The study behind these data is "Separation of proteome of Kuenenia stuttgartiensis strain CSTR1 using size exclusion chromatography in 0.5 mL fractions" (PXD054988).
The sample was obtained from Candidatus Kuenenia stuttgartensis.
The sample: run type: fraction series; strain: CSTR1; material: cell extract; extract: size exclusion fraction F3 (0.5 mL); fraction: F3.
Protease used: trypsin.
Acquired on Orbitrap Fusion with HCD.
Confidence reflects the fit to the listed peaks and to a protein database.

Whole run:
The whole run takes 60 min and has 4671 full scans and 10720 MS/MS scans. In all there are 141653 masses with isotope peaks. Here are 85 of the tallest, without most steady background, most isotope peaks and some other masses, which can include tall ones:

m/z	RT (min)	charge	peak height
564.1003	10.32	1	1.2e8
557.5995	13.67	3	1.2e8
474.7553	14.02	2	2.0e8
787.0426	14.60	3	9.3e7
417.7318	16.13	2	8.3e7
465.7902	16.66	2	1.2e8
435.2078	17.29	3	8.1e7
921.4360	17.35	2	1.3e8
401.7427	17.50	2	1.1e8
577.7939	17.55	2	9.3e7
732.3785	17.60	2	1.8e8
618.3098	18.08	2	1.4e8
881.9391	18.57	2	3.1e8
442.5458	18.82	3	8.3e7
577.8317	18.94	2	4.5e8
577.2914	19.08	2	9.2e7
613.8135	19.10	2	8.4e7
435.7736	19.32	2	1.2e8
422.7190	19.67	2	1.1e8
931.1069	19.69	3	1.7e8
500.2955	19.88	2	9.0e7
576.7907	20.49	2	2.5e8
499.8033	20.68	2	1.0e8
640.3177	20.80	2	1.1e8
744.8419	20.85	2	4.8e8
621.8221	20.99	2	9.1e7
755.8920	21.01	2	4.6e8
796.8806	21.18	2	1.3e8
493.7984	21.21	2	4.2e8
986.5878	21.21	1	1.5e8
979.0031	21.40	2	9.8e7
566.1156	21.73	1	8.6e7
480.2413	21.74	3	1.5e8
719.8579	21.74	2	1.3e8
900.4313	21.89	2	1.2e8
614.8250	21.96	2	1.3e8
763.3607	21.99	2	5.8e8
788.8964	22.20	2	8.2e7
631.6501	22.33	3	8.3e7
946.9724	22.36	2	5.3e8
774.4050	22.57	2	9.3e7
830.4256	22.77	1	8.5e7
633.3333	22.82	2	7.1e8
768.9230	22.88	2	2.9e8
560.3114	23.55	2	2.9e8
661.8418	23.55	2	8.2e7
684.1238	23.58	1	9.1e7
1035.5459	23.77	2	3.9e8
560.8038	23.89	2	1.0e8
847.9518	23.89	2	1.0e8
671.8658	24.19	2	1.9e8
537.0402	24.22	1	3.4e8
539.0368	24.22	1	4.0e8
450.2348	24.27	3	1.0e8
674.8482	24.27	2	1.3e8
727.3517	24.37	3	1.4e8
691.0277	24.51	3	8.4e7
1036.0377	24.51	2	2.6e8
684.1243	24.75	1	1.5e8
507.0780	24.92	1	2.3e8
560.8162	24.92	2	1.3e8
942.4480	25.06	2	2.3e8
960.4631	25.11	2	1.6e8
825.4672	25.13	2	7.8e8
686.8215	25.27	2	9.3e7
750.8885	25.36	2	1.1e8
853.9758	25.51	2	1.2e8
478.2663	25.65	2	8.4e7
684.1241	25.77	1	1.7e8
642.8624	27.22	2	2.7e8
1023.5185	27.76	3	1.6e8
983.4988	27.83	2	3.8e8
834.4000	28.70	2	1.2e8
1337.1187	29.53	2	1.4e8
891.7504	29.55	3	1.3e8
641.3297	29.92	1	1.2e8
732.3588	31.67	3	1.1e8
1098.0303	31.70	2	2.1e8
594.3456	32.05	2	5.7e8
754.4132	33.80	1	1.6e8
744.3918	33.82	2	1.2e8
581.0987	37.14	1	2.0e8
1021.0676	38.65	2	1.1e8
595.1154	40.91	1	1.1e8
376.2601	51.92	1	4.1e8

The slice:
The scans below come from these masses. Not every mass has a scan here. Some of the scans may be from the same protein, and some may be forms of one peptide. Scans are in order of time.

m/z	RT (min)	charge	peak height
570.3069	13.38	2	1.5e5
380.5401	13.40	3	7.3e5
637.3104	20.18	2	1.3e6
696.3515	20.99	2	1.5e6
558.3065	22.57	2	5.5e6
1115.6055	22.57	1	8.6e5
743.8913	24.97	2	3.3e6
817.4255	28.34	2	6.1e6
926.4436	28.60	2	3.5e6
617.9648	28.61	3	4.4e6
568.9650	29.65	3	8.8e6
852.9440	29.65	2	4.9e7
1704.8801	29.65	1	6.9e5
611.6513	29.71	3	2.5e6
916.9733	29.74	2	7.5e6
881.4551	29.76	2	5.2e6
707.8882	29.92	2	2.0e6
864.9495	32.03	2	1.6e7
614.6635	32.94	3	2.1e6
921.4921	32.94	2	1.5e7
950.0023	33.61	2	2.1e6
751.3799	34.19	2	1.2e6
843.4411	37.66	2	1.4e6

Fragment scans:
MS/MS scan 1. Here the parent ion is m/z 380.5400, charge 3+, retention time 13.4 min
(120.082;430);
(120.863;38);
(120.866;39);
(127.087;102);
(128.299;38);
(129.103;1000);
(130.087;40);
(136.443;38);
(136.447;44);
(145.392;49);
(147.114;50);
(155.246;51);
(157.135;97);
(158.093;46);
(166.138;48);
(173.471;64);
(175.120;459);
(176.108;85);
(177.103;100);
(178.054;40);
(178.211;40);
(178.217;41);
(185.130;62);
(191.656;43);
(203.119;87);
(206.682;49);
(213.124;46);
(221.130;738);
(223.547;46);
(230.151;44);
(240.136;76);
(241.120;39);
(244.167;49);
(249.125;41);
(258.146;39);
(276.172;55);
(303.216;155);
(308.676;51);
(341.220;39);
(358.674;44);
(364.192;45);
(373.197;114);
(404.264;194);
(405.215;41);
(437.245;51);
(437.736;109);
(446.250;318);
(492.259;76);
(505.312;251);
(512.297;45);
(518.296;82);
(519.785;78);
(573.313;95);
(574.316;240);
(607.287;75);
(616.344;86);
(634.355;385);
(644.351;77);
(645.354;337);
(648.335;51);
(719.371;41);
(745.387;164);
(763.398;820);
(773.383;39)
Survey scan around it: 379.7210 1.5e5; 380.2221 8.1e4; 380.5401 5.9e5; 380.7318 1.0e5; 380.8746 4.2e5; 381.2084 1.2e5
Rank 1: TFKEETTKR (prob. 99%)
Peak labels:
(120.082;430) F immonium;
(120.863;38) unknown;
(120.866;39) unknown;
(127.087;102) unknown;
(128.299;38) unknown;
(129.103;1000) unknown;
(130.087;40) unknown;
(136.443;38) unknown;
(136.447;44) unknown;
(145.392;49) unknown;
(147.114;50) unknown;
(155.246;51) unknown;
(157.135;97) unknown;
(158.093;46) y1-NH3;
(166.138;48) unknown;
(173.471;64) unknown;
(175.120;459) y1;
(176.108;85) unknown;
(177.103;100) unknown;
(178.054;40) unknown;
(178.211;40) unknown;
(178.217;41) unknown;
(185.130;62) unknown;
(191.656;43) unknown;
(203.119;87) unknown;
(206.682;49) unknown;
(213.124;46) unknown;
(221.130;738) a2;
(223.547;46) unknown;
(230.151;44) internal TK;
(240.136;76) internal KE-H2O;
(241.120;39) unknown;
(244.167;49) unknown;
(249.125;41) b2;
(258.146;39) internal KE;
(276.172;55) internal FK;
(303.216;155) y2;
(308.676;51) y5-H2O^2;
(341.220;39) unknown;
(358.674;44) unknown;
(364.192;45) unknown;
(373.197;114) y6-H2O^2;
(404.264;194) y3;
(405.215;41) internal FKE;
(437.245;51) y7-H2O^2;
(437.736;109) y7-NH3^2;
(446.250;318) y7^2;
(492.259;76) unknown;
(505.312;251) y4;
(512.297;45) unknown;
(518.296;82) unknown;
(519.785;78) y8^2;
(573.313;95) unknown;
(574.316;240) unknown;
(607.287;75) unknown;
(616.344;86) y5-H2O;
(634.355;385) y5;
(644.351;77) unknown;
(645.354;337) unknown;
(648.335;51) unknown;
(719.371;41) unknown;
(745.387;164) y6-H2O;
(763.398;820) y6;
(773.383;39) unknown

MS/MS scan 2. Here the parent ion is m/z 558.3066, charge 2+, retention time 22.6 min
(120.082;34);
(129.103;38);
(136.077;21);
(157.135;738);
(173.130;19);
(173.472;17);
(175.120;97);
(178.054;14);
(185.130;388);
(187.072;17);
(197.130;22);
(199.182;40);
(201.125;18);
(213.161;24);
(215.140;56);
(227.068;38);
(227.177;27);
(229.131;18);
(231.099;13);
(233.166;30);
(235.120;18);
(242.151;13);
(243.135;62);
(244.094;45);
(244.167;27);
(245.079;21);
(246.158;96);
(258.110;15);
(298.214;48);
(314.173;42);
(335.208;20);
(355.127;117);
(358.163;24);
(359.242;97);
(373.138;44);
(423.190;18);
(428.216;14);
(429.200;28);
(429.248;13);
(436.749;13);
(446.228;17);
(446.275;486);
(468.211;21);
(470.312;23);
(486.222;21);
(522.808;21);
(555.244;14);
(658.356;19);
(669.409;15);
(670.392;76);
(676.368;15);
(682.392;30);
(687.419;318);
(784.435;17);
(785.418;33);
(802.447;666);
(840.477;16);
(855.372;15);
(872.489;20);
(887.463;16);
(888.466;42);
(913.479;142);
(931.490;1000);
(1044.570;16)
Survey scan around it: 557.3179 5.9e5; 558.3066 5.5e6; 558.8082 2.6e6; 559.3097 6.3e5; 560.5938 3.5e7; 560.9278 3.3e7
Rank 1: ALEDQLSLAR (prob. 99%)
Peak labels:
(120.082;34) unknown;
(129.103;38) unknown;
(136.077;21) unknown;
(157.135;738) a2;
(173.130;19) internal LS-CO;
(173.472;17) unknown;
(175.120;97) y1;
(178.054;14) unknown;
(185.130;388) b2;
(187.072;17) unknown;
(197.130;22) unknown;
(199.182;40) unknown;
(201.125;18) internal LS;
(213.161;24) unknown;
(215.140;56) internal LE-CO;
(227.068;38) internal ED-H2O;
(227.177;27) unknown;
(229.131;18) y2-NH3;
(231.099;13) unknown;
(233.166;30) unknown;
(235.120;18) unknown;
(242.151;13) internal QL;
(243.135;62) internal LE;
(244.094;45) internal DQ;
(244.167;27) unknown;
(245.079;21) internal ED;
(246.158;96) y2;
(258.110;15) unknown;
(298.214;48) unknown;
(314.173;42) b3;
(335.208;20) y6-H2O^2;
(355.127;117) internal EDQ-H2O;
(358.163;24) internal LED;
(359.242;97) y3;
(373.138;44) internal EDQ;
(423.190;18) unknown;
(428.216;14) unknown;
(429.200;28) b4;
(429.248;13) y4-NH3;
(436.749;13) unknown;
(446.228;17) unknown;
(446.275;486) y4;
(468.211;21) unknown;
(470.312;23) unknown;
(486.222;21) internal LEDQ;
(522.808;21) unknown;
(555.244;14) unknown;
(658.356;19) unknown;
(669.409;15) y6-H2O;
(670.392;76) y6-NH3;
(676.368;15) unknown;
(682.392;30) unknown;
(687.419;318) y6;
(784.435;17) y7-H2O;
(785.418;33) y7-NH3;
(802.447;666) y7;
(840.477;16) unknown;
(855.372;15) unknown;
(872.489;20) unknown;
(887.463;16) unknown;
(888.466;42) unknown;
(913.479;142) y8-H2O;
(931.490;1000) y8;
(1044.570;16) y9

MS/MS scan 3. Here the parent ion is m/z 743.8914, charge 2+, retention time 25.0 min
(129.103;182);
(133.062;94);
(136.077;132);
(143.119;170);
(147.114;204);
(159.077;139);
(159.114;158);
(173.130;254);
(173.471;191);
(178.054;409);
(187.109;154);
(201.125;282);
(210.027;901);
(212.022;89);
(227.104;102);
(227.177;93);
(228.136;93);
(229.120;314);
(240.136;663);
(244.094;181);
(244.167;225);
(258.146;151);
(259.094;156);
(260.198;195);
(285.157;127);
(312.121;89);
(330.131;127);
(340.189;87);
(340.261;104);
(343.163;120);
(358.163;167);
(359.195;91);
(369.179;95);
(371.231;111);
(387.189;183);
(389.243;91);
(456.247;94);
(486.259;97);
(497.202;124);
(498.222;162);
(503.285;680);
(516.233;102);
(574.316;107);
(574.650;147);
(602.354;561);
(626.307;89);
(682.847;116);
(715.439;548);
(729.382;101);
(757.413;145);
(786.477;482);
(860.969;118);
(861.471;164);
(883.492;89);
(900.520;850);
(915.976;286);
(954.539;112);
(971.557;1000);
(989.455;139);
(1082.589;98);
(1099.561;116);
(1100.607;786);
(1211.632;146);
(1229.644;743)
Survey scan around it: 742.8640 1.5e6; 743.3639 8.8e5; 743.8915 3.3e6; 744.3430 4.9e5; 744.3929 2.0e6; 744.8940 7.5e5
Rank 1: ASVEEANALVNEIK (prob. 99%)
Peak labels:
(129.103;182) y1-H2O;
(133.062;94) unknown;
(136.077;132) unknown;
(143.119;170) unknown;
(147.114;204) y1;
(159.077;139) b2;
(159.114;158) internal SV-CO;
(173.130;254) unknown;
(173.471;191) unknown;
(178.054;409) unknown;
(187.109;154) internal SV;
(201.125;282) internal VE-CO;
(210.027;901) unknown;
(212.022;89) unknown;
(227.104;102) unknown;
(227.177;93) unknown;
(228.136;93) unknown;
(229.120;314) internal VE;
(240.136;663) b3-H2O;
(244.094;181) internal NE;
(244.167;225) unknown;
(258.146;151) b3;
(259.094;156) internal EE;
(260.198;195) y2;
(285.157;127) unknown;
(312.121;89) internal EEA-H2O;
(330.131;127) internal EEA;
(340.189;87) unknown;
(340.261;104) unknown;
(343.163;120) internal VNE;
(358.163;167) internal VEE;
(359.195;91) a4;
(369.179;95) b4-H2O;
(371.231;111) y3-H2O;
(387.189;183) b4;
(389.243;91) y3;
(456.247;94) internal LVNE;
(486.259;97) y4-NH3;
(497.202;124) unknown;
(498.222;162) b5-H2O;
(503.285;680) y4;
(516.233;102) b5;
(574.316;107) unknown;
(574.650;147) unknown;
(602.354;561) y5;
(626.307;89) unknown;
(682.847;116) unknown;
(715.439;548) y6;
(729.382;101) unknown;
(757.413;145) unknown;
(786.477;482) y7;
(860.969;118) unknown;
(861.471;164) unknown;
(883.492;89) y8-NH3;
(900.520;850) y8;
(915.976;286) unknown;
(954.539;112) y9-NH3;
(971.557;1000) y9;
(989.455;139) unknown;
(1082.589;98) y10-H2O;
(1099.561;116) unknown;
(1100.607;786) y10;
(1211.632;146) y11-H2O;
(1229.644;743) y11

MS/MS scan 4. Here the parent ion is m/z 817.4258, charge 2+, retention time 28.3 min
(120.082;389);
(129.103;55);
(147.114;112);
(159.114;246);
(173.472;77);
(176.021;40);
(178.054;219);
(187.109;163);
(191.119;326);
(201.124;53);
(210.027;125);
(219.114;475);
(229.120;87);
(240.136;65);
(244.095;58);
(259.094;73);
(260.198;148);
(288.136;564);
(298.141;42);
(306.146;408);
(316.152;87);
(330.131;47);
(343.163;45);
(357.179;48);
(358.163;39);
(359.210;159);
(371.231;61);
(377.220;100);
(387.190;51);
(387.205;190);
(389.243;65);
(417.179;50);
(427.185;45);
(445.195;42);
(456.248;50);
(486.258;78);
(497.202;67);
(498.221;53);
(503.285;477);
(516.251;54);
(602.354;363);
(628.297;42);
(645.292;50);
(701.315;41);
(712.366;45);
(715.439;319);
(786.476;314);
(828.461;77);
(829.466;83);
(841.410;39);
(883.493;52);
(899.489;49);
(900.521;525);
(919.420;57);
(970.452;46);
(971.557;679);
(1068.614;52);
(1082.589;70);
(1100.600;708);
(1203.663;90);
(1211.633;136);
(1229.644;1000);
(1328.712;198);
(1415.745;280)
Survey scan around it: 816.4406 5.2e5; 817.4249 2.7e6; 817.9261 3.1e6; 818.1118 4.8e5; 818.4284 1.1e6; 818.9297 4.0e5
Compared with scan 3, the neutral mass is about 147.07 Da heavier. Recurring here: scan 3's y4, y5, y6, y7, y8, y9, y10 and y11. Moved by the same mass: scan 3's b2 to 306.15 (b3 here).
Rank 1: FASVEEANALVNEIK (prob. 99%)
Peak labels:
(120.082;389) F immonium;
(129.103;55) y1-H2O;
(147.114;112) y1;
(159.114;246) internal SV-CO;
(173.472;77) unknown;
(176.021;40) unknown;
(178.054;219) unknown;
(187.109;163) internal SV;
(191.119;326) a2;
(201.124;53) internal VE-CO;
(210.027;125) unknown;
(219.114;475) b2;
(229.120;87) internal VE;
(240.136;65) unknown;
(244.095;58) internal NE;
(259.094;73) internal EE;
(260.198;148) y2;
(288.136;564) b3-H2O;
(298.141;42) internal SVE-H2O;
(306.146;408) b3;
(316.152;87) internal SVE;
(330.131;47) internal EEA;
(343.163;45) internal VNE;
(357.179;48) internal NEI;
(358.163;39) internal VEE;
(359.210;159) unknown;
(371.231;61) y3-H2O;
(377.220;100) unknown;
(387.190;51) internal ASVE;
(387.205;190) b4-H2O;
(389.243;65) y3;
(417.179;50) unknown;
(427.185;45) unknown;
(445.195;42) internal SVEE;
(456.248;50) internal LVNE;
(486.258;78) y4-NH3;
(497.202;67) unknown;
(498.221;53) unknown;
(503.285;477) y4;
(516.251;54) b5-H2O;
(602.354;363) y5;
(628.297;42) unknown;
(645.292;50) b6-H2O;
(701.315;41) unknown;
(712.366;45) unknown;
(715.439;319) y6;
(786.476;314) y7;
(828.461;77) unknown;
(829.466;83) unknown;
(841.410;39) unknown;
(883.493;52) y8-NH3;
(899.489;49) unknown;
(900.521;525) y8;
(919.420;57) b9;
(970.452;46) unknown;
(971.557;679) y9;
(1068.614;52) unknown;
(1082.589;70) y10-H2O;
(1100.600;708) y10;
(1203.663;90) unknown;
(1211.633;136) y11-H2O;
(1229.644;1000) y11;
(1328.712;198) y12;
(1415.745;280) y13

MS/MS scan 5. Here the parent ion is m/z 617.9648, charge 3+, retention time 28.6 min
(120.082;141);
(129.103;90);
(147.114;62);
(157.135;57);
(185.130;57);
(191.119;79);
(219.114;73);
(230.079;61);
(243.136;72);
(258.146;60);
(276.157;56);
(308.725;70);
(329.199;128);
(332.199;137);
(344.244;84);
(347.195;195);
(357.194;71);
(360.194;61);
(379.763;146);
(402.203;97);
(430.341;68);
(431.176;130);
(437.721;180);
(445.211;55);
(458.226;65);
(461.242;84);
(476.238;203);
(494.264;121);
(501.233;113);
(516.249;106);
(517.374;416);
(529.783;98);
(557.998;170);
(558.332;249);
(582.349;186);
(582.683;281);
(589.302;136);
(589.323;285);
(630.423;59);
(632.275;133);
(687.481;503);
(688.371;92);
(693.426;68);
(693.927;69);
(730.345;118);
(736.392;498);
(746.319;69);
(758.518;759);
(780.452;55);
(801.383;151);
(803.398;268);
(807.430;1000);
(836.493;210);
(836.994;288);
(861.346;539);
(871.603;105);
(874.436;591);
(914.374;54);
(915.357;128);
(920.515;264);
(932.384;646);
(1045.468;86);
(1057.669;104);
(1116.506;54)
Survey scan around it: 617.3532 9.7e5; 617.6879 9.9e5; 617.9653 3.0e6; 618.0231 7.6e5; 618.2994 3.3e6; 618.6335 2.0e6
Rank 1: KNEEMNDAIAFLEAEK (prob. 99%)
Peak labels:
(120.082;141) F immonium;
(129.103;90) y1-H2O;
(147.114;62) y1;
(157.135;57) internal AI-CO;
(185.130;57) internal AI;
(191.119;79) internal AF-CO;
(219.114;73) internal AF;
(230.079;61) internal ND;
(243.136;72) internal LE;
(258.146;60) y2-H2O;
(276.157;56) y2;
(308.725;70) unknown;
(329.199;128) unknown;
(332.199;137) internal IAF;
(344.244;84) unknown;
(347.195;195) y3;
(357.194;71) unknown;
(360.194;61) unknown;
(379.763;146) unknown;
(402.203;97) unknown;
(430.341;68) unknown;
(431.176;130) b7^2;
(437.721;180) unknown;
(445.211;55) unknown;
(458.226;65) y4-H2O;
(461.242;84) internal AFLE;
(476.238;203) y4;
(494.264;121) unknown;
(501.233;113) b4;
(516.249;106) unknown;
(517.374;416) unknown;
(529.783;98) unknown;
(557.998;170) unknown;
(558.332;249) unknown;
(582.349;186) unknown;
(582.683;281) unknown;
(589.302;136) unknown;
(589.323;285) y5;
(630.423;59) unknown;
(632.275;133) b5;
(687.481;503) unknown;
(688.371;92) unknown;
(693.426;68) unknown;
(693.927;69) unknown;
(730.345;118) unknown;
(736.392;498) y6;
(746.319;69) b6;
(758.518;759) unknown;
(780.452;55) unknown;
(801.383;151) unknown;
(803.398;268) unknown;
(807.430;1000) y7;
(836.493;210) unknown;
(836.994;288) unknown;
(861.346;539) b7;
(871.603;105) unknown;
(874.436;591) unknown;
(914.374;54) b8-H2O;
(915.357;128) b8-NH3;
(920.515;264) y8;
(932.384;646) b8;
(1045.468;86) b9;
(1057.669;104) unknown;
(1116.506;54) b10

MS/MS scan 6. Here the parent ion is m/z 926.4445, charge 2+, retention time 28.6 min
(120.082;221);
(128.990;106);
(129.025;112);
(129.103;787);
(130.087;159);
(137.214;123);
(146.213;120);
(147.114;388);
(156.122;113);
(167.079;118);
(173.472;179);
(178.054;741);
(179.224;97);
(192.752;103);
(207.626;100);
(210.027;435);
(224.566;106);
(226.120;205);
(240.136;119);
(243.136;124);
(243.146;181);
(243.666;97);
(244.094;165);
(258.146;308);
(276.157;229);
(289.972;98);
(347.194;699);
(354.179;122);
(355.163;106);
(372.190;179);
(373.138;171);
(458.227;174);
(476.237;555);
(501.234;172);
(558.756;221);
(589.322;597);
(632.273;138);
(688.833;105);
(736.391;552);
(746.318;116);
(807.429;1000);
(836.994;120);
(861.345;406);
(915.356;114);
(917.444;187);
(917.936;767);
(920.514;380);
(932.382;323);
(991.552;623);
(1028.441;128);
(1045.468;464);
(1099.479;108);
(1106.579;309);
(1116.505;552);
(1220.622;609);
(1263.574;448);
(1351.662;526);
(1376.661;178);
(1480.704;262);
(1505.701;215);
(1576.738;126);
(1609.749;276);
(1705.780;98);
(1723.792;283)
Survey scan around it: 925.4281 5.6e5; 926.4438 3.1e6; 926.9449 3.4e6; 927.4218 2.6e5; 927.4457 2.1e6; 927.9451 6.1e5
The same neutral mass as scan 5, at another charge and at about the same time. Shared peaks include scan 5's y1, y2, y3, y4, y5, y6, y7 and y8.
Rank 1: KNEEMNDAIAFLEAEK (prob. 99%)
Peak labels:
(120.082;221) F immonium;
(128.990;106) unknown;
(129.025;112) unknown;
(129.103;787) y1-H2O;
(130.087;159) y1-NH3;
(137.214;123) unknown;
(146.213;120) unknown;
(147.114;388) y1;
(156.122;113) unknown;
(167.079;118) unknown;
(173.472;179) unknown;
(178.054;741) unknown;
(179.224;97) unknown;
(192.752;103) unknown;
(207.626;100) unknown;
(210.027;435) unknown;
(224.566;106) unknown;
(226.120;205) b2-NH3;
(240.136;119) unknown;
(243.136;124) internal LE;
(243.146;181) b2;
(243.666;97) unknown;
(244.094;165) internal NE;
(258.146;308) y2-H2O;
(276.157;229) y2;
(289.972;98) unknown;
(347.194;699) y3;
(354.179;122) b3-H2O;
(355.163;106) b3-NH3;
(372.190;179) b3;
(373.138;171) internal NEE;
(458.227;174) y4-H2O;
(476.237;555) y4;
(501.234;172) b4;
(558.756;221) b10^2;
(589.322;597) y5;
(632.273;138) b5;
(688.833;105) b12^2;
(736.391;552) y6;
(746.318;116) b6;
(807.429;1000) y7;
(836.994;120) unknown;
(861.345;406) b7;
(915.356;114) b8-NH3;
(917.444;187) prec-H2O^2;
(917.936;767) prec-NH3^2;
(920.514;380) y8;
(932.382;323) b8;
(991.552;623) y9;
(1028.441;128) b9-NH3;
(1045.468;464) b9;
(1099.479;108) b10-NH3;
(1106.579;309) y10;
(1116.505;552) b10;
(1220.622;609) y11;
(1263.574;448) b11;
(1351.662;526) y12;
(1376.661;178) b12;
(1480.704;262) y13;
(1505.701;215) b13;
(1576.738;126) b14;
(1609.749;276) y14;
(1705.780;98) b15;
(1723.792;283) y15

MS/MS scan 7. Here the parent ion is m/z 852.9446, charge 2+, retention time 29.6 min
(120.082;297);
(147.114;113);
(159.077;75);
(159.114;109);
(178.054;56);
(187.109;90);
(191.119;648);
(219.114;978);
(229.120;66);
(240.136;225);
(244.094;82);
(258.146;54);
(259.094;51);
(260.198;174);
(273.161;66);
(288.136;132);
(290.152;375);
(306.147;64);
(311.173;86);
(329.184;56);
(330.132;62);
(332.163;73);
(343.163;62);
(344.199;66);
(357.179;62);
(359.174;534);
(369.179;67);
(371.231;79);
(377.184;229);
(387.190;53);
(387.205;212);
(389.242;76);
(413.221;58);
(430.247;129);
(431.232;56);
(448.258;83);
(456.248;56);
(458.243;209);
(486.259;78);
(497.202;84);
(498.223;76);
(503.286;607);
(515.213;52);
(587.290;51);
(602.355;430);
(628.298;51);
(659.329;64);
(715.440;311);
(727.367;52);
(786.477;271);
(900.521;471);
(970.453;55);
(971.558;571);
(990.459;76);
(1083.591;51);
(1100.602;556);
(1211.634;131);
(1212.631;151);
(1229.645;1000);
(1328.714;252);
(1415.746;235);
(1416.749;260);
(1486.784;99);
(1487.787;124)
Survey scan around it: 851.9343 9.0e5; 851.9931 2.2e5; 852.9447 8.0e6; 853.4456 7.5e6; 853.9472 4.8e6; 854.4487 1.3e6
Compared with scan 4, the neutral mass is about 71.04 Da heavier. Recurring here: that scan's y6, y7, y8, y9, y10, y11, y12 and y13. Shifted by that mass: scan 4's b2 to 290.15 (b3 here), b3 to 377.18 (b4 here), b9 to 990.46 (b10 here).
Rank 1: AFASVEEANALVNEIK (prob. 99%)
Peak labels:
(120.082;297) F immonium;
(147.114;113) y1;
(159.077;75) internal AS;
(159.114;109) internal SV-CO;
(178.054;56) unknown;
(187.109;90) internal SV;
(191.119;648) a2;
(219.114;978) b2;
(229.120;66) internal VE;
(240.136;225) internal ASV-H2O;
(244.094;82) internal NE;
(258.146;54) internal ASV;
(259.094;51) internal EE;
(260.198;174) y2;
(273.161;66) unknown;
(288.136;132) internal FAS-H2O;
(290.152;375) b3;
(306.147;64) internal FAS;
(311.173;86) unknown;
(329.184;56) unknown;
(330.132;62) internal EEA;
(332.163;73) unknown;
(343.163;62) internal VNE;
(344.199;66) unknown;
(357.179;62) internal NEI;
(359.174;534) b4-H2O;
(369.179;67) unknown;
(371.231;79) y3-H2O;
(377.184;229) b4;
(387.190;53) internal ASVE;
(387.205;212) unknown;
(389.242;76) y3;
(413.221;58) unknown;
(430.247;129) unknown;
(431.232;56) unknown;
(448.258;83) unknown;
(456.248;56) internal LVNE;
(458.243;209) b5-H2O;
(486.259;78) y4-NH3;
(497.202;84) unknown;
(498.223;76) unknown;
(503.286;607) y4;
(515.213;52) unknown;
(587.290;51) b6-H2O;
(602.355;430) y5;
(628.298;51) unknown;
(659.329;64) unknown;
(715.440;311) y6;
(727.367;52) unknown;
(786.477;271) y7;
(900.521;471) y8;
(970.453;55) unknown;
(971.558;571) y9;
(990.459;76) b10;
(1083.591;51) unknown;
(1100.602;556) y10;
(1211.634;131) y11-H2O;
(1212.631;151) y11-H2O+i;
(1229.645;1000) y11;
(1328.714;252) y12;
(1415.746;235) y13;
(1416.749;260) y13+i;
(1486.784;99) y14;
(1487.787;124) y14+i

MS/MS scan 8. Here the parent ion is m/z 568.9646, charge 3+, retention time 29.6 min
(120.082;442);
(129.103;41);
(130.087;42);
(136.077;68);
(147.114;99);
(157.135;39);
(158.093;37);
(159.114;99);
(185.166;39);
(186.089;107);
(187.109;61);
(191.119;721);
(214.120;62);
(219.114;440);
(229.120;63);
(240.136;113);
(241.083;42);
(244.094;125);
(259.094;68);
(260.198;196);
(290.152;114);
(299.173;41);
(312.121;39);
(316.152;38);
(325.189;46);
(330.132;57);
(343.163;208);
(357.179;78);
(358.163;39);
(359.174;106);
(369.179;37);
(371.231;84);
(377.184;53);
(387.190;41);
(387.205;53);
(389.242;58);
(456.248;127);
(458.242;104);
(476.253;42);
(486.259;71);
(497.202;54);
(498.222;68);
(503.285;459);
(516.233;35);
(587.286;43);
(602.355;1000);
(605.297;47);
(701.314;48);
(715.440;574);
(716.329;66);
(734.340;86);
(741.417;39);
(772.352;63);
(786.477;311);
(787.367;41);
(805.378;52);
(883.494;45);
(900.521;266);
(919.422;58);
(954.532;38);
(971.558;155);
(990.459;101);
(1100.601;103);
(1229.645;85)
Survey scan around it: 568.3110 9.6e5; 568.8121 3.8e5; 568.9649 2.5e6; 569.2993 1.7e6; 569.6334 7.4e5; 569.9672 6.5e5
The same neutral mass as scan 7, in a different charge state and at about the same time. The peaks in common include that scan's y4, y5, y6, y7, y8, y9, y10 and y11.
Rank 1: AFASVEEANALVNEIK (prob. 99%)
Peak labels:
(120.082;442) F immonium;
(129.103;41) y1-H2O;
(130.087;42) y1-NH3;
(136.077;68) unknown;
(147.114;99) y1;
(157.135;39) unknown;
(158.093;37) internal AN-CO;
(159.114;99) internal SV-CO;
(185.166;39) unknown;
(186.089;107) internal AN;
(187.109;61) internal SV;
(191.119;721) a2;
(214.120;62) internal VN;
(219.114;440) b2;
(229.120;63) internal VE;
(240.136;113) unknown;
(241.083;42) internal EE-H2O;
(244.094;125) internal NE;
(259.094;68) internal EE;
(260.198;196) y2;
(290.152;114) b3;
(299.173;41) internal NAL;
(312.121;39) internal EEA-H2O;
(316.152;38) internal SVE;
(325.189;46) unknown;
(330.132;57) internal EEA;
(343.163;208) internal VNE;
(357.179;78) internal NEI;
(358.163;39) internal VEE;
(359.174;106) b4-H2O;
(369.179;37) unknown;
(371.231;84) y3-H2O;
(377.184;53) b4;
(387.190;41) internal ASVE;
(387.205;53) unknown;
(389.242;58) y3;
(456.248;127) internal LVNE;
(458.242;104) b5-H2O;
(476.253;42) b5;
(486.259;71) y4-NH3;
(497.202;54) unknown;
(498.222;68) unknown;
(503.285;459) y4;
(516.233;35) unknown;
(587.286;43) b6-H2O;
(602.355;1000) y5;
(605.297;47) b6;
(701.314;48) unknown;
(715.440;574) y6;
(716.329;66) b7-H2O;
(734.340;86) b7;
(741.417;39) unknown;
(772.352;63) unknown;
(786.477;311) y7;
(787.367;41) b8-H2O;
(805.378;52) b8;
(883.494;45) y8-NH3;
(900.521;266) y8;
(919.422;58) b9;
(954.532;38) y9-NH3;
(971.558;155) y9;
(990.459;101) b10;
(1100.601;103) y10;
(1229.645;85) y11

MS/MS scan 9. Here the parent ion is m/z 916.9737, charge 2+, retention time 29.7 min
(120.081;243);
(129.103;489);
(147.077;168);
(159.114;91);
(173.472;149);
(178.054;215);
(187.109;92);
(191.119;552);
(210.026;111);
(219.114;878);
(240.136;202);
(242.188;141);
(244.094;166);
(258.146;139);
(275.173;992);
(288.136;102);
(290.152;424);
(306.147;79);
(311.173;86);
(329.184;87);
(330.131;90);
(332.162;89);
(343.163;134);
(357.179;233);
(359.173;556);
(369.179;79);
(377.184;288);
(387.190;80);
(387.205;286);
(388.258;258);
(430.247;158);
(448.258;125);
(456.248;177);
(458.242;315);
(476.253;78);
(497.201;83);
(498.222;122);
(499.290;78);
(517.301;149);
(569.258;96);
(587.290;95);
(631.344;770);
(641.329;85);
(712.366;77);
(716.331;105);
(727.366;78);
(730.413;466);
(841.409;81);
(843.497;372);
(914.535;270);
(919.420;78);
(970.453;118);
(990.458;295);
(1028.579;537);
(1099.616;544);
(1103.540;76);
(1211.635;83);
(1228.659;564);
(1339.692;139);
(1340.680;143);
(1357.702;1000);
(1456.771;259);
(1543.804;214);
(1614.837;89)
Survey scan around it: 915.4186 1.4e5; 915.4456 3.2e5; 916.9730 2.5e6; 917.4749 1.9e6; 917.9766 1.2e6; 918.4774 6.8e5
Compared with scan 7, the neutral mass is about 128.06 Da heavier. Recurring here: scan 7's b2, b3, b4 and b10. Shifted by that mass: that scan's y1 to 275.17 (y2 here), y2 to 388.26 (y3 here), y3 to 517.30 (y4 here), y4 to 631.34 (y5 here), y5 to 730.41 (y6 here).
Rank 1: AFASVEEANALVNEIKQ (prob. 99%)
Peak labels:
(120.081;243) F immonium;
(129.103;489) unknown;
(147.077;168) y1;
(159.114;91) internal SV-CO;
(173.472;149) unknown;
(178.054;215) unknown;
(187.109;92) internal SV;
(191.119;552) a2;
(210.026;111) unknown;
(219.114;878) b2;
(240.136;202) unknown;
(242.188;141) internal IK;
(244.094;166) internal NE;
(258.146;139) y2-NH3;
(275.173;992) y2;
(288.136;102) internal FAS-H2O;
(290.152;424) b3;
(306.147;79) internal FAS;
(311.173;86) unknown;
(329.184;87) unknown;
(330.131;90) internal EEA;
(332.162;89) unknown;
(343.163;134) internal VNE;
(357.179;233) internal NEI;
(359.173;556) b4-H2O;
(369.179;79) unknown;
(377.184;288) b4;
(387.190;80) internal ASVE;
(387.205;286) unknown;
(388.258;258) y3;
(430.247;158) unknown;
(448.258;125) a5;
(456.248;177) internal LVNE;
(458.242;315) b5-H2O;
(476.253;78) b5;
(497.201;83) unknown;
(498.222;122) unknown;
(499.290;78) y4-H2O;
(517.301;149) y4;
(569.258;96) unknown;
(587.290;95) b6-H2O;
(631.344;770) y5;
(641.329;85) unknown;
(712.366;77) unknown;
(716.331;105) b7-H2O;
(727.366;78) unknown;
(730.413;466) y6;
(841.409;81) unknown;
(843.497;372) y7;
(914.535;270) y8;
(919.420;78) b9;
(970.453;118) unknown;
(990.458;295) b10;
(1028.579;537) y9;
(1099.616;544) y10;
(1103.540;76) b11;
(1211.635;83) y11-NH3;
(1228.659;564) y11;
(1339.692;139) y12-H2O;
(1340.680;143) y12-NH3;
(1357.702;1000) y12;
(1456.771;259) y13;
(1543.804;214) y14;
(1614.837;89) y15

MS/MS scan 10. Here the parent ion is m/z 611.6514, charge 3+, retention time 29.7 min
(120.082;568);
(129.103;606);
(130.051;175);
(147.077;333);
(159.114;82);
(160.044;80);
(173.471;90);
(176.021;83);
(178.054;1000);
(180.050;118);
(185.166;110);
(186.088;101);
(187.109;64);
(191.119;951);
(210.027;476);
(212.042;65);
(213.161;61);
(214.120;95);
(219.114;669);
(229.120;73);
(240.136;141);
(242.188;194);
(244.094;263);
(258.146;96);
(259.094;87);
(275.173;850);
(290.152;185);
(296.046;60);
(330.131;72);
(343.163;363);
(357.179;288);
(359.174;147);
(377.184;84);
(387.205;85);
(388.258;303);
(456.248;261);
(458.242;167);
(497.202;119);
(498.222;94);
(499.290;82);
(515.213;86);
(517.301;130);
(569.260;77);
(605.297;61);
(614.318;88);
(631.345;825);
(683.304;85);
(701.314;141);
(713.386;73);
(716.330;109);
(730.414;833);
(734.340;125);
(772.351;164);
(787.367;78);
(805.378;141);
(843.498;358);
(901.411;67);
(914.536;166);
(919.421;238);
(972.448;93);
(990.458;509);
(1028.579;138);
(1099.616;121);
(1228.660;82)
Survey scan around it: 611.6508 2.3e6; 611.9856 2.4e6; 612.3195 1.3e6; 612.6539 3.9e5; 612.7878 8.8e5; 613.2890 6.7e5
The same neutral mass as scan 9, in a different charge state and at about the same time. Shared peaks include that scan's y4, y5, y6, y7, y8, y9, y10 and y11.
Rank 1: AFASVEEANALVNEIKQ (prob. 99%)
Peak labels:
(120.082;568) F immonium;
(129.103;606) unknown;
(130.051;175) y1-NH3;
(147.077;333) y1;
(159.114;82) internal SV-CO;
(160.044;80) unknown;
(173.471;90) unknown;
(176.021;83) unknown;
(178.054;1000) unknown;
(180.050;118) unknown;
(185.166;110) internal LV-CO;
(186.088;101) internal AN;
(187.109;64) internal SV;
(191.119;951) a2;
(210.027;476) unknown;
(212.042;65) unknown;
(213.161;61) internal LV;
(214.120;95) internal VN;
(219.114;669) b2;
(229.120;73) internal VE;
(240.136;141) unknown;
(242.188;194) internal IK;
(244.094;263) internal NE;
(258.146;96) y2-NH3;
(259.094;87) internal EE;
(275.173;850) y2;
(290.152;185) b3;
(296.046;60) unknown;
(330.131;72) internal EEA;
(343.163;363) internal VNE;
(357.179;288) internal NEI;
(359.174;147) b4-H2O;
(377.184;84) b4;
(387.205;85) unknown;
(388.258;303) y3;
(456.248;261) internal LVNE;
(458.242;167) b5-H2O;
(497.202;119) unknown;
(498.222;94) unknown;
(499.290;82) y4-H2O;
(515.213;86) unknown;
(517.301;130) y4;
(569.260;77) unknown;
(605.297;61) b6;
(614.318;88) y5-NH3;
(631.345;825) y5;
(683.304;85) unknown;
(701.314;141) unknown;
(713.386;73) y6-NH3;
(716.330;109) b7-H2O;
(730.414;833) y6;
(734.340;125) b7;
(772.351;164) unknown;
(787.367;78) b8-H2O;
(805.378;141) b8;
(843.498;358) y7;
(901.411;67) b9-H2O;
(914.536;166) y8;
(919.421;238) b9;
(972.448;93) b10-H2O;
(990.458;509) b10;
(1028.579;138) y9;
(1099.616;121) y10;
(1228.660;82) y11

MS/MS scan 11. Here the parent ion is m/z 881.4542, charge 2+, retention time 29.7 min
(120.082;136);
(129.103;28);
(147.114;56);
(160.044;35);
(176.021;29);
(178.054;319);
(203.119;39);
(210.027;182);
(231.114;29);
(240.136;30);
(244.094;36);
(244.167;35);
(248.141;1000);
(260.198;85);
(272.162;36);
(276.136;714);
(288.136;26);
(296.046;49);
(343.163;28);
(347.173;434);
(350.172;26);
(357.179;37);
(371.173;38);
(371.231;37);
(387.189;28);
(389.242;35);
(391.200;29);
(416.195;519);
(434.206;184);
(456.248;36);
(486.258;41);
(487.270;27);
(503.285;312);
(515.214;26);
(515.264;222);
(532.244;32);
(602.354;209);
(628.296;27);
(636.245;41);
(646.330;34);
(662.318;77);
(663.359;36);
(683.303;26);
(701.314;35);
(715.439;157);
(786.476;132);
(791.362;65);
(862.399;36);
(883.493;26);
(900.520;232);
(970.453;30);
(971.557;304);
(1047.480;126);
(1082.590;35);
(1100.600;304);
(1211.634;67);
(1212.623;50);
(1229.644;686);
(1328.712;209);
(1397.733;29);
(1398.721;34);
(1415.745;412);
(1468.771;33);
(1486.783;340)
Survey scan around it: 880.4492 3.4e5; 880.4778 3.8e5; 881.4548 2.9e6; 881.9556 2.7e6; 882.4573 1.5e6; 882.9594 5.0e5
Relative to scan 7, the neutral mass is about 57.02 Da heavier. Recurring here: that scan's y7, y8, y9, y10, y11, y12, y13 and y14. Moved by the same mass: that scan's b2 to 276.14, b3 to 347.17, b4 to 434.21, b10 to 1047.48.
Rank 1: (cam)-AFASVEEANALVNEIK (prob. 75%)
Peak labels:
(120.082;136) F immonium;
(129.103;28) y1-H2O;
(147.114;56) y1;
(160.044;35) unknown;
(176.021;29) unknown;
(178.054;319) unknown;
(203.119;39) unknown;
(210.027;182) unknown;
(231.114;29) unknown;
(240.136;30) unknown;
(244.094;36) internal NE;
(244.167;35) unknown;
(248.141;1000) a2;
(260.198;85) y2;
(272.162;36) unknown;
(276.136;714) b2;
(288.136;26) unknown;
(296.046;49) unknown;
(343.163;28) internal VNE;
(347.173;434) b3;
(350.172;26) unknown;
(357.179;37) internal NEI;
(371.173;38) unknown;
(371.231;37) y3-H2O;
(387.189;28) internal ASVE;
(389.242;35) y3;
(391.200;29) unknown;
(416.195;519) b4-H2O;
(434.206;184) b4;
(456.248;36) internal LVNE;
(486.258;41) y4-NH3;
(487.270;27) unknown;
(503.285;312) y4;
(515.214;26) unknown;
(515.264;222) b5-H2O;
(532.244;32) unknown;
(602.354;209) y5;
(628.296;27) unknown;
(636.245;41) unknown;
(646.330;34) unknown;
(662.318;77) b6;
(663.359;36) unknown;
(683.303;26) unknown;
(701.314;35) unknown;
(715.439;157) y6;
(786.476;132) y7;
(791.362;65) b7;
(862.399;36) b8;
(883.493;26) y8-NH3;
(900.520;232) y8;
(970.453;30) unknown;
(971.557;304) y9;
(1047.480;126) b10;
(1082.590;35) y10-H2O;
(1100.600;304) y10;
(1211.634;67) y11-H2O;
(1212.623;50) y11-NH3;
(1229.644;686) y11;
(1328.712;209) y12;
(1397.733;29) y13-H2O;
(1398.721;34) y13-NH3;
(1415.745;412) y13;
(1468.771;33) y14-H2O;
(1486.783;340) y14

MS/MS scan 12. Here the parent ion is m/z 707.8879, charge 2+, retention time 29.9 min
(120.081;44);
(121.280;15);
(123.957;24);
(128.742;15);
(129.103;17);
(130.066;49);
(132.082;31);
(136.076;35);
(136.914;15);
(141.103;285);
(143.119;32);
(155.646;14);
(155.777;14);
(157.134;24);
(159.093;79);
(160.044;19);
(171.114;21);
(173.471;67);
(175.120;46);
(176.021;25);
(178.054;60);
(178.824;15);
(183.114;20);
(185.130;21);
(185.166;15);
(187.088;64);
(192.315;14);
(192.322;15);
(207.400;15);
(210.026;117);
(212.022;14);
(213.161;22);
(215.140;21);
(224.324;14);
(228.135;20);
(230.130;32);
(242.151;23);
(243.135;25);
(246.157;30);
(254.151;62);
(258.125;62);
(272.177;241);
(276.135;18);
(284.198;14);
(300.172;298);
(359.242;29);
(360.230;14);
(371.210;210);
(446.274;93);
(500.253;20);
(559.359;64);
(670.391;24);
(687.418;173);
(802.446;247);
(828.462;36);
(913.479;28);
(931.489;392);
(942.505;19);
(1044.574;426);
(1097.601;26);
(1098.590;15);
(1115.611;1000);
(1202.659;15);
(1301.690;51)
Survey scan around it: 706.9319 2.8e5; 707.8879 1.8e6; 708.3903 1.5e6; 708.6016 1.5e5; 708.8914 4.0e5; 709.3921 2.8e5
Against scan 2, this peptide measures about 299.16 Da heavier. Shared peaks include that scan's y1, y2, y3, y4, y6, y7, y8 and y9.
Rank 1: IWALEDQLSLAR (prob. 99%)
Peak labels:
(120.081;44) unknown;
(121.280;15) unknown;
(123.957;24) unknown;
(128.742;15) unknown;
(129.103;17) unknown;
(130.066;49) unknown;
(132.082;31) unknown;
(136.076;35) unknown;
(136.914;15) unknown;
(141.103;285) unknown;
(143.119;32) unknown;
(155.646;14) unknown;
(155.777;14) unknown;
(157.134;24) internal AL-CO;
(159.093;79) W immonium;
(160.044;19) unknown;
(171.114;21) unknown;
(173.471;67) unknown;
(175.120;46) y1;
(176.021;25) unknown;
(178.054;60) unknown;
(178.824;15) unknown;
(183.114;20) unknown;
(185.130;21) internal AL;
(185.166;15) unknown;
(187.088;64) unknown;
(192.315;14) unknown;
(192.322;15) unknown;
(207.400;15) unknown;
(210.026;117) unknown;
(212.022;14) unknown;
(213.161;22) unknown;
(215.140;21) internal LE-CO;
(224.324;14) unknown;
(228.135;20) unknown;
(230.130;32) internal WA-CO;
(242.151;23) internal QL;
(243.135;25) internal LE;
(246.157;30) y2;
(254.151;62) unknown;
(258.125;62) internal WA;
(272.177;241) a2;
(276.135;18) unknown;
(284.198;14) unknown;
(300.172;298) b2;
(359.242;29) y3;
(360.230;14) unknown;
(371.210;210) b3;
(446.274;93) y4;
(500.253;20) internal WALE;
(559.359;64) y5;
(670.391;24) y6-NH3;
(687.418;173) y6;
(802.446;247) y7;
(828.462;36) unknown;
(913.479;28) y8-H2O;
(931.489;392) y8;
(942.505;19) unknown;
(1044.574;426) y9;
(1097.601;26) y10-H2O;
(1098.590;15) y10-NH3;
(1115.611;1000) y10;
(1202.659;15) unknown;
(1301.690;51) y11

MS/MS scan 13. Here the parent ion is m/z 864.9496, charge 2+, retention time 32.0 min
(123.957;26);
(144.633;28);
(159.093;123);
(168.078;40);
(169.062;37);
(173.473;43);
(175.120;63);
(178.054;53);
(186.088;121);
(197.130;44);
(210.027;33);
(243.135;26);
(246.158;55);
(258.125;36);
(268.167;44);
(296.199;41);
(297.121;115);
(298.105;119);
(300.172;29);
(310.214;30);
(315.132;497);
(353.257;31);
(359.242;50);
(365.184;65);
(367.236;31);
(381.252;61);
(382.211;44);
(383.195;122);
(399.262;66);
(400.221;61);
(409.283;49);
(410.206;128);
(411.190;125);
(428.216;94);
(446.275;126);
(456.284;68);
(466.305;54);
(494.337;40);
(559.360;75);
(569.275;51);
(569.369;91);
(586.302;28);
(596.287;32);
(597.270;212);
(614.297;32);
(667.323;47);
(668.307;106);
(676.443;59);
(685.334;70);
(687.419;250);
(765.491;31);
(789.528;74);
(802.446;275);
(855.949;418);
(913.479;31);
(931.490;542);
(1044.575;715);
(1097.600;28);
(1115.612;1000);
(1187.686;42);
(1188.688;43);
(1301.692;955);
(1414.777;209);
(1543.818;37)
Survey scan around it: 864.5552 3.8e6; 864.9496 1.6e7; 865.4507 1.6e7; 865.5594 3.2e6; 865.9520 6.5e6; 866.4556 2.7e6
Relative to scan 12, this peptide measures about 314.12 Da heavier. Shared peaks include scan 12's y4, y5, y6, y7, y8, y9, y10 and y11. Shifted by that mass: scan 12's b2 to 614.30 (b5 here), b3 to 685.33 (b6 here).
Rank 1: QGEIWALEDQLSLAR (prob. 99%)
Peak labels:
(123.957;26) unknown;
(144.633;28) unknown;
(159.093;123) W immonium;
(168.078;40) b2-H2O;
(169.062;37) b2-NH3;
(173.473;43) unknown;
(175.120;63) y1;
(178.054;53) unknown;
(186.088;121) b2;
(197.130;44) unknown;
(210.027;33) unknown;
(243.135;26) internal EI;
(246.158;55) y2;
(258.125;36) internal WA;
(268.167;44) unknown;
(296.199;41) unknown;
(297.121;115) b3-H2O;
(298.105;119) b3-NH3;
(300.172;29) internal IW;
(310.214;30) unknown;
(315.132;497) b3;
(353.257;31) unknown;
(359.242;50) y3;
(365.184;65) unknown;
(367.236;31) unknown;
(381.252;61) unknown;
(382.211;44) unknown;
(383.195;122) unknown;
(399.262;66) unknown;
(400.221;61) a4;
(409.283;49) unknown;
(410.206;128) b4-H2O;
(411.190;125) b4-NH3;
(428.216;94) b4;
(446.275;126) y4;
(456.284;68) unknown;
(466.305;54) unknown;
(494.337;40) unknown;
(559.360;75) y5;
(569.275;51) unknown;
(569.369;91) unknown;
(586.302;28) a5;
(596.287;32) b5-H2O;
(597.270;212) b5-NH3;
(614.297;32) b5;
(667.323;47) b6-H2O;
(668.307;106) b6-NH3;
(676.443;59) unknown;
(685.334;70) b6;
(687.419;250) y6;
(765.491;31) unknown;
(789.528;74) unknown;
(802.446;275) y7;
(855.949;418) prec-H2O^2;
(913.479;31) y8-H2O;
(931.490;542) y8;
(1044.575;715) y9;
(1097.600;28) y10-H2O;
(1115.612;1000) y10;
(1187.686;42) unknown;
(1188.688;43) unknown;
(1301.692;955) y11;
(1414.777;209) y12;
(1543.818;37) y13

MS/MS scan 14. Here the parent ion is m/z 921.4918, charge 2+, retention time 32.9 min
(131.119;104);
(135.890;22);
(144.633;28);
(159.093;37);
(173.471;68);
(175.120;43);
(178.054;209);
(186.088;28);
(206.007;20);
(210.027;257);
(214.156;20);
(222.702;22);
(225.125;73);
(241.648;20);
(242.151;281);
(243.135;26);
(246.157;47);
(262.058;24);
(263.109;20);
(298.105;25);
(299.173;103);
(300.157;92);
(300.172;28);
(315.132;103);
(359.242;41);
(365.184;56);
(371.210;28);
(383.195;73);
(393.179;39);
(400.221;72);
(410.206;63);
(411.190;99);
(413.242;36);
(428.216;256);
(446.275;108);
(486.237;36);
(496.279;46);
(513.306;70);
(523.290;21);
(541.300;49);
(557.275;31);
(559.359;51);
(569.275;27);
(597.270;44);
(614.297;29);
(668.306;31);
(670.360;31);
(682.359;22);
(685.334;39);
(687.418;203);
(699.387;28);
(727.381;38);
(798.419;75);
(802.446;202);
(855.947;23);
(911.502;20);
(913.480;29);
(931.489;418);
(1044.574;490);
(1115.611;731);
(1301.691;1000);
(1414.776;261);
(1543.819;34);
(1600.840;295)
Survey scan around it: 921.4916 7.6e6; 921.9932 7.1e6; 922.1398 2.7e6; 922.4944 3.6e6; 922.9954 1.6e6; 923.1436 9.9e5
Relative to scan 13, the neutral mass is about 113.08 Da heavier. Recurring here: scan 13's y6, y7, y8, y9, y10, y11, y12 and y13. Shifted by that mass: scan 13's b2 to 299.17 (b3 here), b3 to 428.22 (b4 here), b4 to 541.30 (b5 here), b5 to 727.38 (b6 here), b6 to 798.42 (b7 here).
Rank 1: LQGEIWALEDQLSLAR (prob. 99%)
Peak labels:
(131.119;104) unknown;
(135.890;22) unknown;
(144.633;28) unknown;
(159.093;37) W immonium;
(173.471;68) unknown;
(175.120;43) y1;
(178.054;209) unknown;
(186.088;28) internal QG;
(206.007;20) unknown;
(210.027;257) unknown;
(214.156;20) a2;
(222.702;22) unknown;
(225.125;73) b2-NH3;
(241.648;20) unknown;
(242.151;281) b2;
(243.135;26) internal EI;
(246.157;47) y2;
(262.058;24) unknown;
(263.109;20) unknown;
(298.105;25) unknown;
(299.173;103) b3;
(300.157;92) internal GEI;
(300.172;28) internal IW;
(315.132;103) internal QGE;
(359.242;41) y3;
(365.184;56) unknown;
(371.210;28) internal IWA;
(383.195;73) unknown;
(393.179;39) unknown;
(400.221;72) a4;
(410.206;63) b4-H2O;
(411.190;99) b4-NH3;
(413.242;36) unknown;
(428.216;256) b4;
(446.275;108) y4;
(486.237;36) internal GEIW;
(496.279;46) unknown;
(513.306;70) a5;
(523.290;21) b5-H2O;
(541.300;49) b5;
(557.275;31) unknown;
(559.359;51) y5;
(569.275;27) unknown;
(597.270;44) unknown;
(614.297;29) unknown;
(668.306;31) unknown;
(670.360;31) unknown;
(682.359;22) unknown;
(685.334;39) unknown;
(687.418;203) y6;
(699.387;28) a6;
(727.381;38) b6;
(798.419;75) b7;
(802.446;202) y7;
(855.947;23) y15-H2O^2;
(911.502;20) b8;
(913.480;29) y8-H2O;
(931.489;418) y8;
(1044.574;490) y9;
(1115.611;731) y10;
(1301.691;1000) y11;
(1414.776;261) y12;
(1543.819;34) y13;
(1600.840;295) y14

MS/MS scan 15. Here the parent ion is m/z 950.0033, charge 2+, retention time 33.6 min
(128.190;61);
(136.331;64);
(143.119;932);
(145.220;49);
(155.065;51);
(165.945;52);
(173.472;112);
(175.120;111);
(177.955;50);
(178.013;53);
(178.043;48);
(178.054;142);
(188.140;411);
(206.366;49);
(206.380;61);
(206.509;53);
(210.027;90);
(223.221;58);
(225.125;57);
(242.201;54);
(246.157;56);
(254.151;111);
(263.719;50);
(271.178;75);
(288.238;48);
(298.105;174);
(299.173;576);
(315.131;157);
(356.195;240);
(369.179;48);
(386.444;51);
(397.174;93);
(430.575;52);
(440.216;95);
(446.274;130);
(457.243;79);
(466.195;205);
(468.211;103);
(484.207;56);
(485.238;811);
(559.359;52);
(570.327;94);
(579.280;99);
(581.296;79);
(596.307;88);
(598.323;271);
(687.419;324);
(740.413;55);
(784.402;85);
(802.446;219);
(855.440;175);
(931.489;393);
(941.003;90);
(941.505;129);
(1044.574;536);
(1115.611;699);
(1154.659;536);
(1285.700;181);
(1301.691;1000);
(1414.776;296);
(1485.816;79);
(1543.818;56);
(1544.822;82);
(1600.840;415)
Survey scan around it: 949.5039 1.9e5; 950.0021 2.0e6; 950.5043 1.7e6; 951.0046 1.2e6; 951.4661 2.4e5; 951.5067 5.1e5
Relative to scan 14, this peptide measures about 57.02 Da heavier. Recurring here: scan 14's y7, y8, y9, y10, y11, y12, y13 and y14. Moved by the same mass: that scan's b2 to 299.17, b3 to 356.20, b4 to 485.24, b5 to 598.32, b6 to 784.40.
Rank 1: (cam)-LQGEIWALEDQLSLAR (prob. 65%)
Peak labels:
(128.190;61) unknown;
(136.331;64) unknown;
(143.119;932) a1;
(145.220;49) unknown;
(155.065;51) unknown;
(165.945;52) unknown;
(173.472;112) unknown;
(175.120;111) y1;
(177.955;50) unknown;
(178.013;53) unknown;
(178.043;48) unknown;
(178.054;142) unknown;
(188.140;411) unknown;
(206.366;49) unknown;
(206.380;61) unknown;
(206.509;53) unknown;
(210.027;90) unknown;
(223.221;58) unknown;
(225.125;57) unknown;
(242.201;54) unknown;
(246.157;56) y2;
(254.151;111) unknown;
(263.719;50) unknown;
(271.178;75) a2;
(288.238;48) unknown;
(298.105;174) unknown;
(299.173;576) b2;
(315.131;157) internal QGE;
(356.195;240) b3;
(369.179;48) unknown;
(386.444;51) unknown;
(397.174;93) unknown;
(430.575;52) unknown;
(440.216;95) unknown;
(446.274;130) y4;
(457.243;79) y8-H2O^2;
(466.195;205) unknown;
(468.211;103) b4-NH3;
(484.207;56) unknown;
(485.238;811) b4;
(559.359;52) y5;
(570.327;94) a5;
(579.280;99) unknown;
(581.296;79) b5-NH3;
(596.307;88) unknown;
(598.323;271) b5;
(687.419;324) y6;
(740.413;55) unknown;
(784.402;85) b6;
(802.446;219) y7;
(855.440;175) b7;
(931.489;393) y8;
(941.003;90) prec-H2O^2;
(941.505;129) prec-H2O^2+i;
(1044.574;536) y9;
(1115.611;699) y10;
(1154.659;536) unknown;
(1285.700;181) unknown;
(1301.691;1000) y11;
(1414.776;296) y12;
(1485.816;79) unknown;
(1543.818;56) y13;
(1544.822;82) y13+i;
(1600.840;415) y14

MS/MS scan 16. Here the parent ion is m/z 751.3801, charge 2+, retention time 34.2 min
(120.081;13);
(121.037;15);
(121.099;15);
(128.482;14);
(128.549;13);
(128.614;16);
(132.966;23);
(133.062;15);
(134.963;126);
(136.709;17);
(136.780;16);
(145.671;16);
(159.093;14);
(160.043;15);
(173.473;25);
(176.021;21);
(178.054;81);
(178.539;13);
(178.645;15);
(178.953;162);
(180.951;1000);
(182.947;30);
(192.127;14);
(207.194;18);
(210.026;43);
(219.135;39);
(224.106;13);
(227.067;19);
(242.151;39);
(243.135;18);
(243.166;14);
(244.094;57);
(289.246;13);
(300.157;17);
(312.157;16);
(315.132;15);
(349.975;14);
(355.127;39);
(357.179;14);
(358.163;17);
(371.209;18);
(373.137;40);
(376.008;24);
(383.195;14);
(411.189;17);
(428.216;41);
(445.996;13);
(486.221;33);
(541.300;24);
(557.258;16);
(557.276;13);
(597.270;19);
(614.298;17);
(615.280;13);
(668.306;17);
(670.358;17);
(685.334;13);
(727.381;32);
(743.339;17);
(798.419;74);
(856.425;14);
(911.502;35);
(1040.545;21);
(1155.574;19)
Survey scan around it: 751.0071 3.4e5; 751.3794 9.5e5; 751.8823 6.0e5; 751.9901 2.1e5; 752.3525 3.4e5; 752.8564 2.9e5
Relative to scan 14, this peptide measures about 340.22 Da lighter. The peaks in common include that scan's b2, b4, b5, b6, b7 and b8. Moved by the same mass: scan 14's y5 to 219.14 (y2 here).
Rank 1: LQGEIWALEDQLS (prob. 90%)
Peak labels:
(120.081;13) unknown;
(121.037;15) unknown;
(121.099;15) unknown;
(128.482;14) unknown;
(128.549;13) unknown;
(128.614;16) unknown;
(132.966;23) unknown;
(133.062;15) unknown;
(134.963;126) unknown;
(136.709;17) unknown;
(136.780;16) unknown;
(145.671;16) unknown;
(159.093;14) W immonium;
(160.043;15) unknown;
(173.473;25) unknown;
(176.021;21) unknown;
(178.054;81) unknown;
(178.539;13) unknown;
(178.645;15) unknown;
(178.953;162) unknown;
(180.951;1000) unknown;
(182.947;30) unknown;
(192.127;14) unknown;
(207.194;18) unknown;
(210.026;43) unknown;
(219.135;39) y2;
(224.106;13) unknown;
(227.067;19) unknown;
(242.151;39) b2;
(243.135;18) unknown;
(243.166;14) unknown;
(244.094;57) unknown;
(289.246;13) unknown;
(300.157;17) unknown;
(312.157;16) unknown;
(315.132;15) unknown;
(349.975;14) unknown;
(355.127;39) unknown;
(357.179;14) unknown;
(358.163;17) unknown;
(371.209;18) unknown;
(373.137;40) unknown;
(376.008;24) unknown;
(383.195;14) unknown;
(411.189;17) b4-NH3;
(428.216;41) b4;
(445.996;13) unknown;
(486.221;33) unknown;
(541.300;24) b5;
(557.258;16) unknown;
(557.276;13) unknown;
(597.270;19) unknown;
(614.298;17) unknown;
(615.280;13) unknown;
(668.306;17) unknown;
(670.358;17) unknown;
(685.334;13) unknown;
(727.381;32) b6;
(743.339;17) unknown;
(798.419;74) b7;
(856.425;14) unknown;
(911.502;35) b8;
(1040.545;21) b9;
(1155.574;19) b10

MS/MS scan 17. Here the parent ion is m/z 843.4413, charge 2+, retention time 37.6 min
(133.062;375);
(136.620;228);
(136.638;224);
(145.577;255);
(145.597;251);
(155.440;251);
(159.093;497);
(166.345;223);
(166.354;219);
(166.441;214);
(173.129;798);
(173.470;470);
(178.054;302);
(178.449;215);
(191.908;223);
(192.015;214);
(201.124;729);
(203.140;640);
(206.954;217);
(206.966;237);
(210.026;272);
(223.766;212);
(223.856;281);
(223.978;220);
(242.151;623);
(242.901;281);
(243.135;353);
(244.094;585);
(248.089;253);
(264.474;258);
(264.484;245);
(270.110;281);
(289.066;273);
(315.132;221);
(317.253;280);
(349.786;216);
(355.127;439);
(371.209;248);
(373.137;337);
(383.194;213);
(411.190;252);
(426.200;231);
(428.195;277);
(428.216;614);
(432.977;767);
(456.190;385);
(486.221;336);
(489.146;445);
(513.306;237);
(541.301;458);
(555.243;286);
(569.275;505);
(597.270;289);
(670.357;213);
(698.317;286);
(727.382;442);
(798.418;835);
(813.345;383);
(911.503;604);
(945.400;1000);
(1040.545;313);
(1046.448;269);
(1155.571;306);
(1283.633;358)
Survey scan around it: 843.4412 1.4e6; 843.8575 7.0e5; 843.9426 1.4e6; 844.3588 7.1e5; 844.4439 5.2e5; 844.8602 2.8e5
Against scan 14, the neutral mass is about 156.10 Da lighter. Recurring here: scan 14's b2, b4, b5, b6, b7 and b8. Shifted by that mass: scan 14's y3 to 203.14 (y2 here).
Rank 1: LQGEIWALEDQLSLA (prob. 99%)
Peak labels:
(133.062;375) unknown;
(136.620;228) unknown;
(136.638;224) unknown;
(145.577;255) unknown;
(145.597;251) unknown;
(155.440;251) unknown;
(159.093;497) W immonium;
(166.345;223) unknown;
(166.354;219) unknown;
(166.441;214) unknown;
(173.129;798) unknown;
(173.470;470) unknown;
(178.054;302) unknown;
(178.449;215) unknown;
(191.908;223) unknown;
(192.015;214) unknown;
(201.124;729) unknown;
(203.140;640) y2;
(206.954;217) unknown;
(206.966;237) unknown;
(210.026;272) unknown;
(223.766;212) unknown;
(223.856;281) unknown;
(223.978;220) unknown;
(242.151;623) b2;
(242.901;281) unknown;
(243.135;353) unknown;
(244.094;585) unknown;
(248.089;253) unknown;
(264.474;258) unknown;
(264.484;245) unknown;
(270.110;281) unknown;
(289.066;273) unknown;
(315.132;221) internal QGE;
(317.253;280) unknown;
(349.786;216) unknown;
(355.127;439) internal EDQ-H2O;
(371.209;248) internal IWA;
(373.137;337) internal EDQ;
(383.194;213) unknown;
(411.190;252) b4-NH3;
(426.200;231) unknown;
(428.195;277) unknown;
(428.216;614) b4;
(432.977;767) unknown;
(456.190;385) unknown;
(486.221;336) internal LEDQ;
(489.146;445) unknown;
(513.306;237) y5-H2O;
(541.301;458) b5;
(555.243;286) unknown;
(569.275;505) unknown;
(597.270;289) unknown;
(670.357;213) unknown;
(698.317;286) unknown;
(727.382;442) b6;
(798.418;835) b7;
(813.345;383) unknown;
(911.503;604) b8;
(945.400;1000) unknown;
(1040.545;313) b9;
(1046.448;269) unknown;
(1155.571;306) b10;
(1283.633;358) b11

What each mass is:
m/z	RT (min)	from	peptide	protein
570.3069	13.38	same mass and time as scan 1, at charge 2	TFKEETTKR	Uncharacterized protein (Q1Q1C8)
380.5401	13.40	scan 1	TFKEETTKR	Uncharacterized protein (Q1Q1C8)
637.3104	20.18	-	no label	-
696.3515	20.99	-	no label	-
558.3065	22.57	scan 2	ALEDQLSLAR	Uncharacterized protein (Q1Q1C8)
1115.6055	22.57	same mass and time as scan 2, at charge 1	ALEDQLSLAR	Uncharacterized protein (Q1Q1C8)
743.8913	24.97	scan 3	ASVEEANALVNEIK	Uncharacterized protein (Q1Q1C8)
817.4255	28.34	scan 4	FASVEEANALVNEIK	Uncharacterized protein (Q1Q1C8)
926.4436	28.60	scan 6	KNEEMNDAIAFLEAEK	Uncharacterized protein (Q1Q1C8)
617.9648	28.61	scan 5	KNEEMNDAIAFLEAEK	Uncharacterized protein (Q1Q1C8)
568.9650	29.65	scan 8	AFASVEEANALVNEIK	Uncharacterized protein (Q1Q1C8)
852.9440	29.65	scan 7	AFASVEEANALVNEIK	Uncharacterized protein (Q1Q1C8)
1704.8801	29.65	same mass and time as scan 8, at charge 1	AFASVEEANALVNEIK	Uncharacterized protein (Q1Q1C8)
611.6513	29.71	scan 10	AFASVEEANALVNEIKQ	Uncharacterized protein (Q1Q1C8)
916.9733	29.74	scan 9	AFASVEEANALVNEIKQ	Uncharacterized protein (Q1Q1C8)
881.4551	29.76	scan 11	(cam)-AFASVEEANALVNEIK (uncertain)	Uncharacterized protein (Q1Q1C8), if the peptide is right
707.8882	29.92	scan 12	IWALEDQLSLAR	Uncharacterized protein (Q1Q1C8)
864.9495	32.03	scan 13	QGEIWALEDQLSLAR	Uncharacterized protein (Q1Q1C8)
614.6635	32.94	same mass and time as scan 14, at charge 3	LQGEIWALEDQLSLAR	Uncharacterized protein (Q1Q1C8)
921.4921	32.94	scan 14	LQGEIWALEDQLSLAR	Uncharacterized protein (Q1Q1C8)
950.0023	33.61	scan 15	(cam)-LQGEIWALEDQLSLAR (uncertain)	Uncharacterized protein (Q1Q1C8), if the peptide is right
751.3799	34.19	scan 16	LQGEIWALEDQLS	Uncharacterized protein (Q1Q1C8)
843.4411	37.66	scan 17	LQGEIWALEDQLSLA	Uncharacterized protein (Q1Q1C8)

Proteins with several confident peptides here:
- Scans 1, 2, 3, 4, 5, 6, 7, 8, 9, 10, 12, 13, 14, 16 and 17: 12 peptides of Uncharacterized protein (KsCSTR_14590, Q1Q1C8, Kuenenia stuttgartiensis). These scans cover residues 50-58, 62-78, 100-115 and 118-133 of its 143 residues. Scans 11 and 15 may belong here too.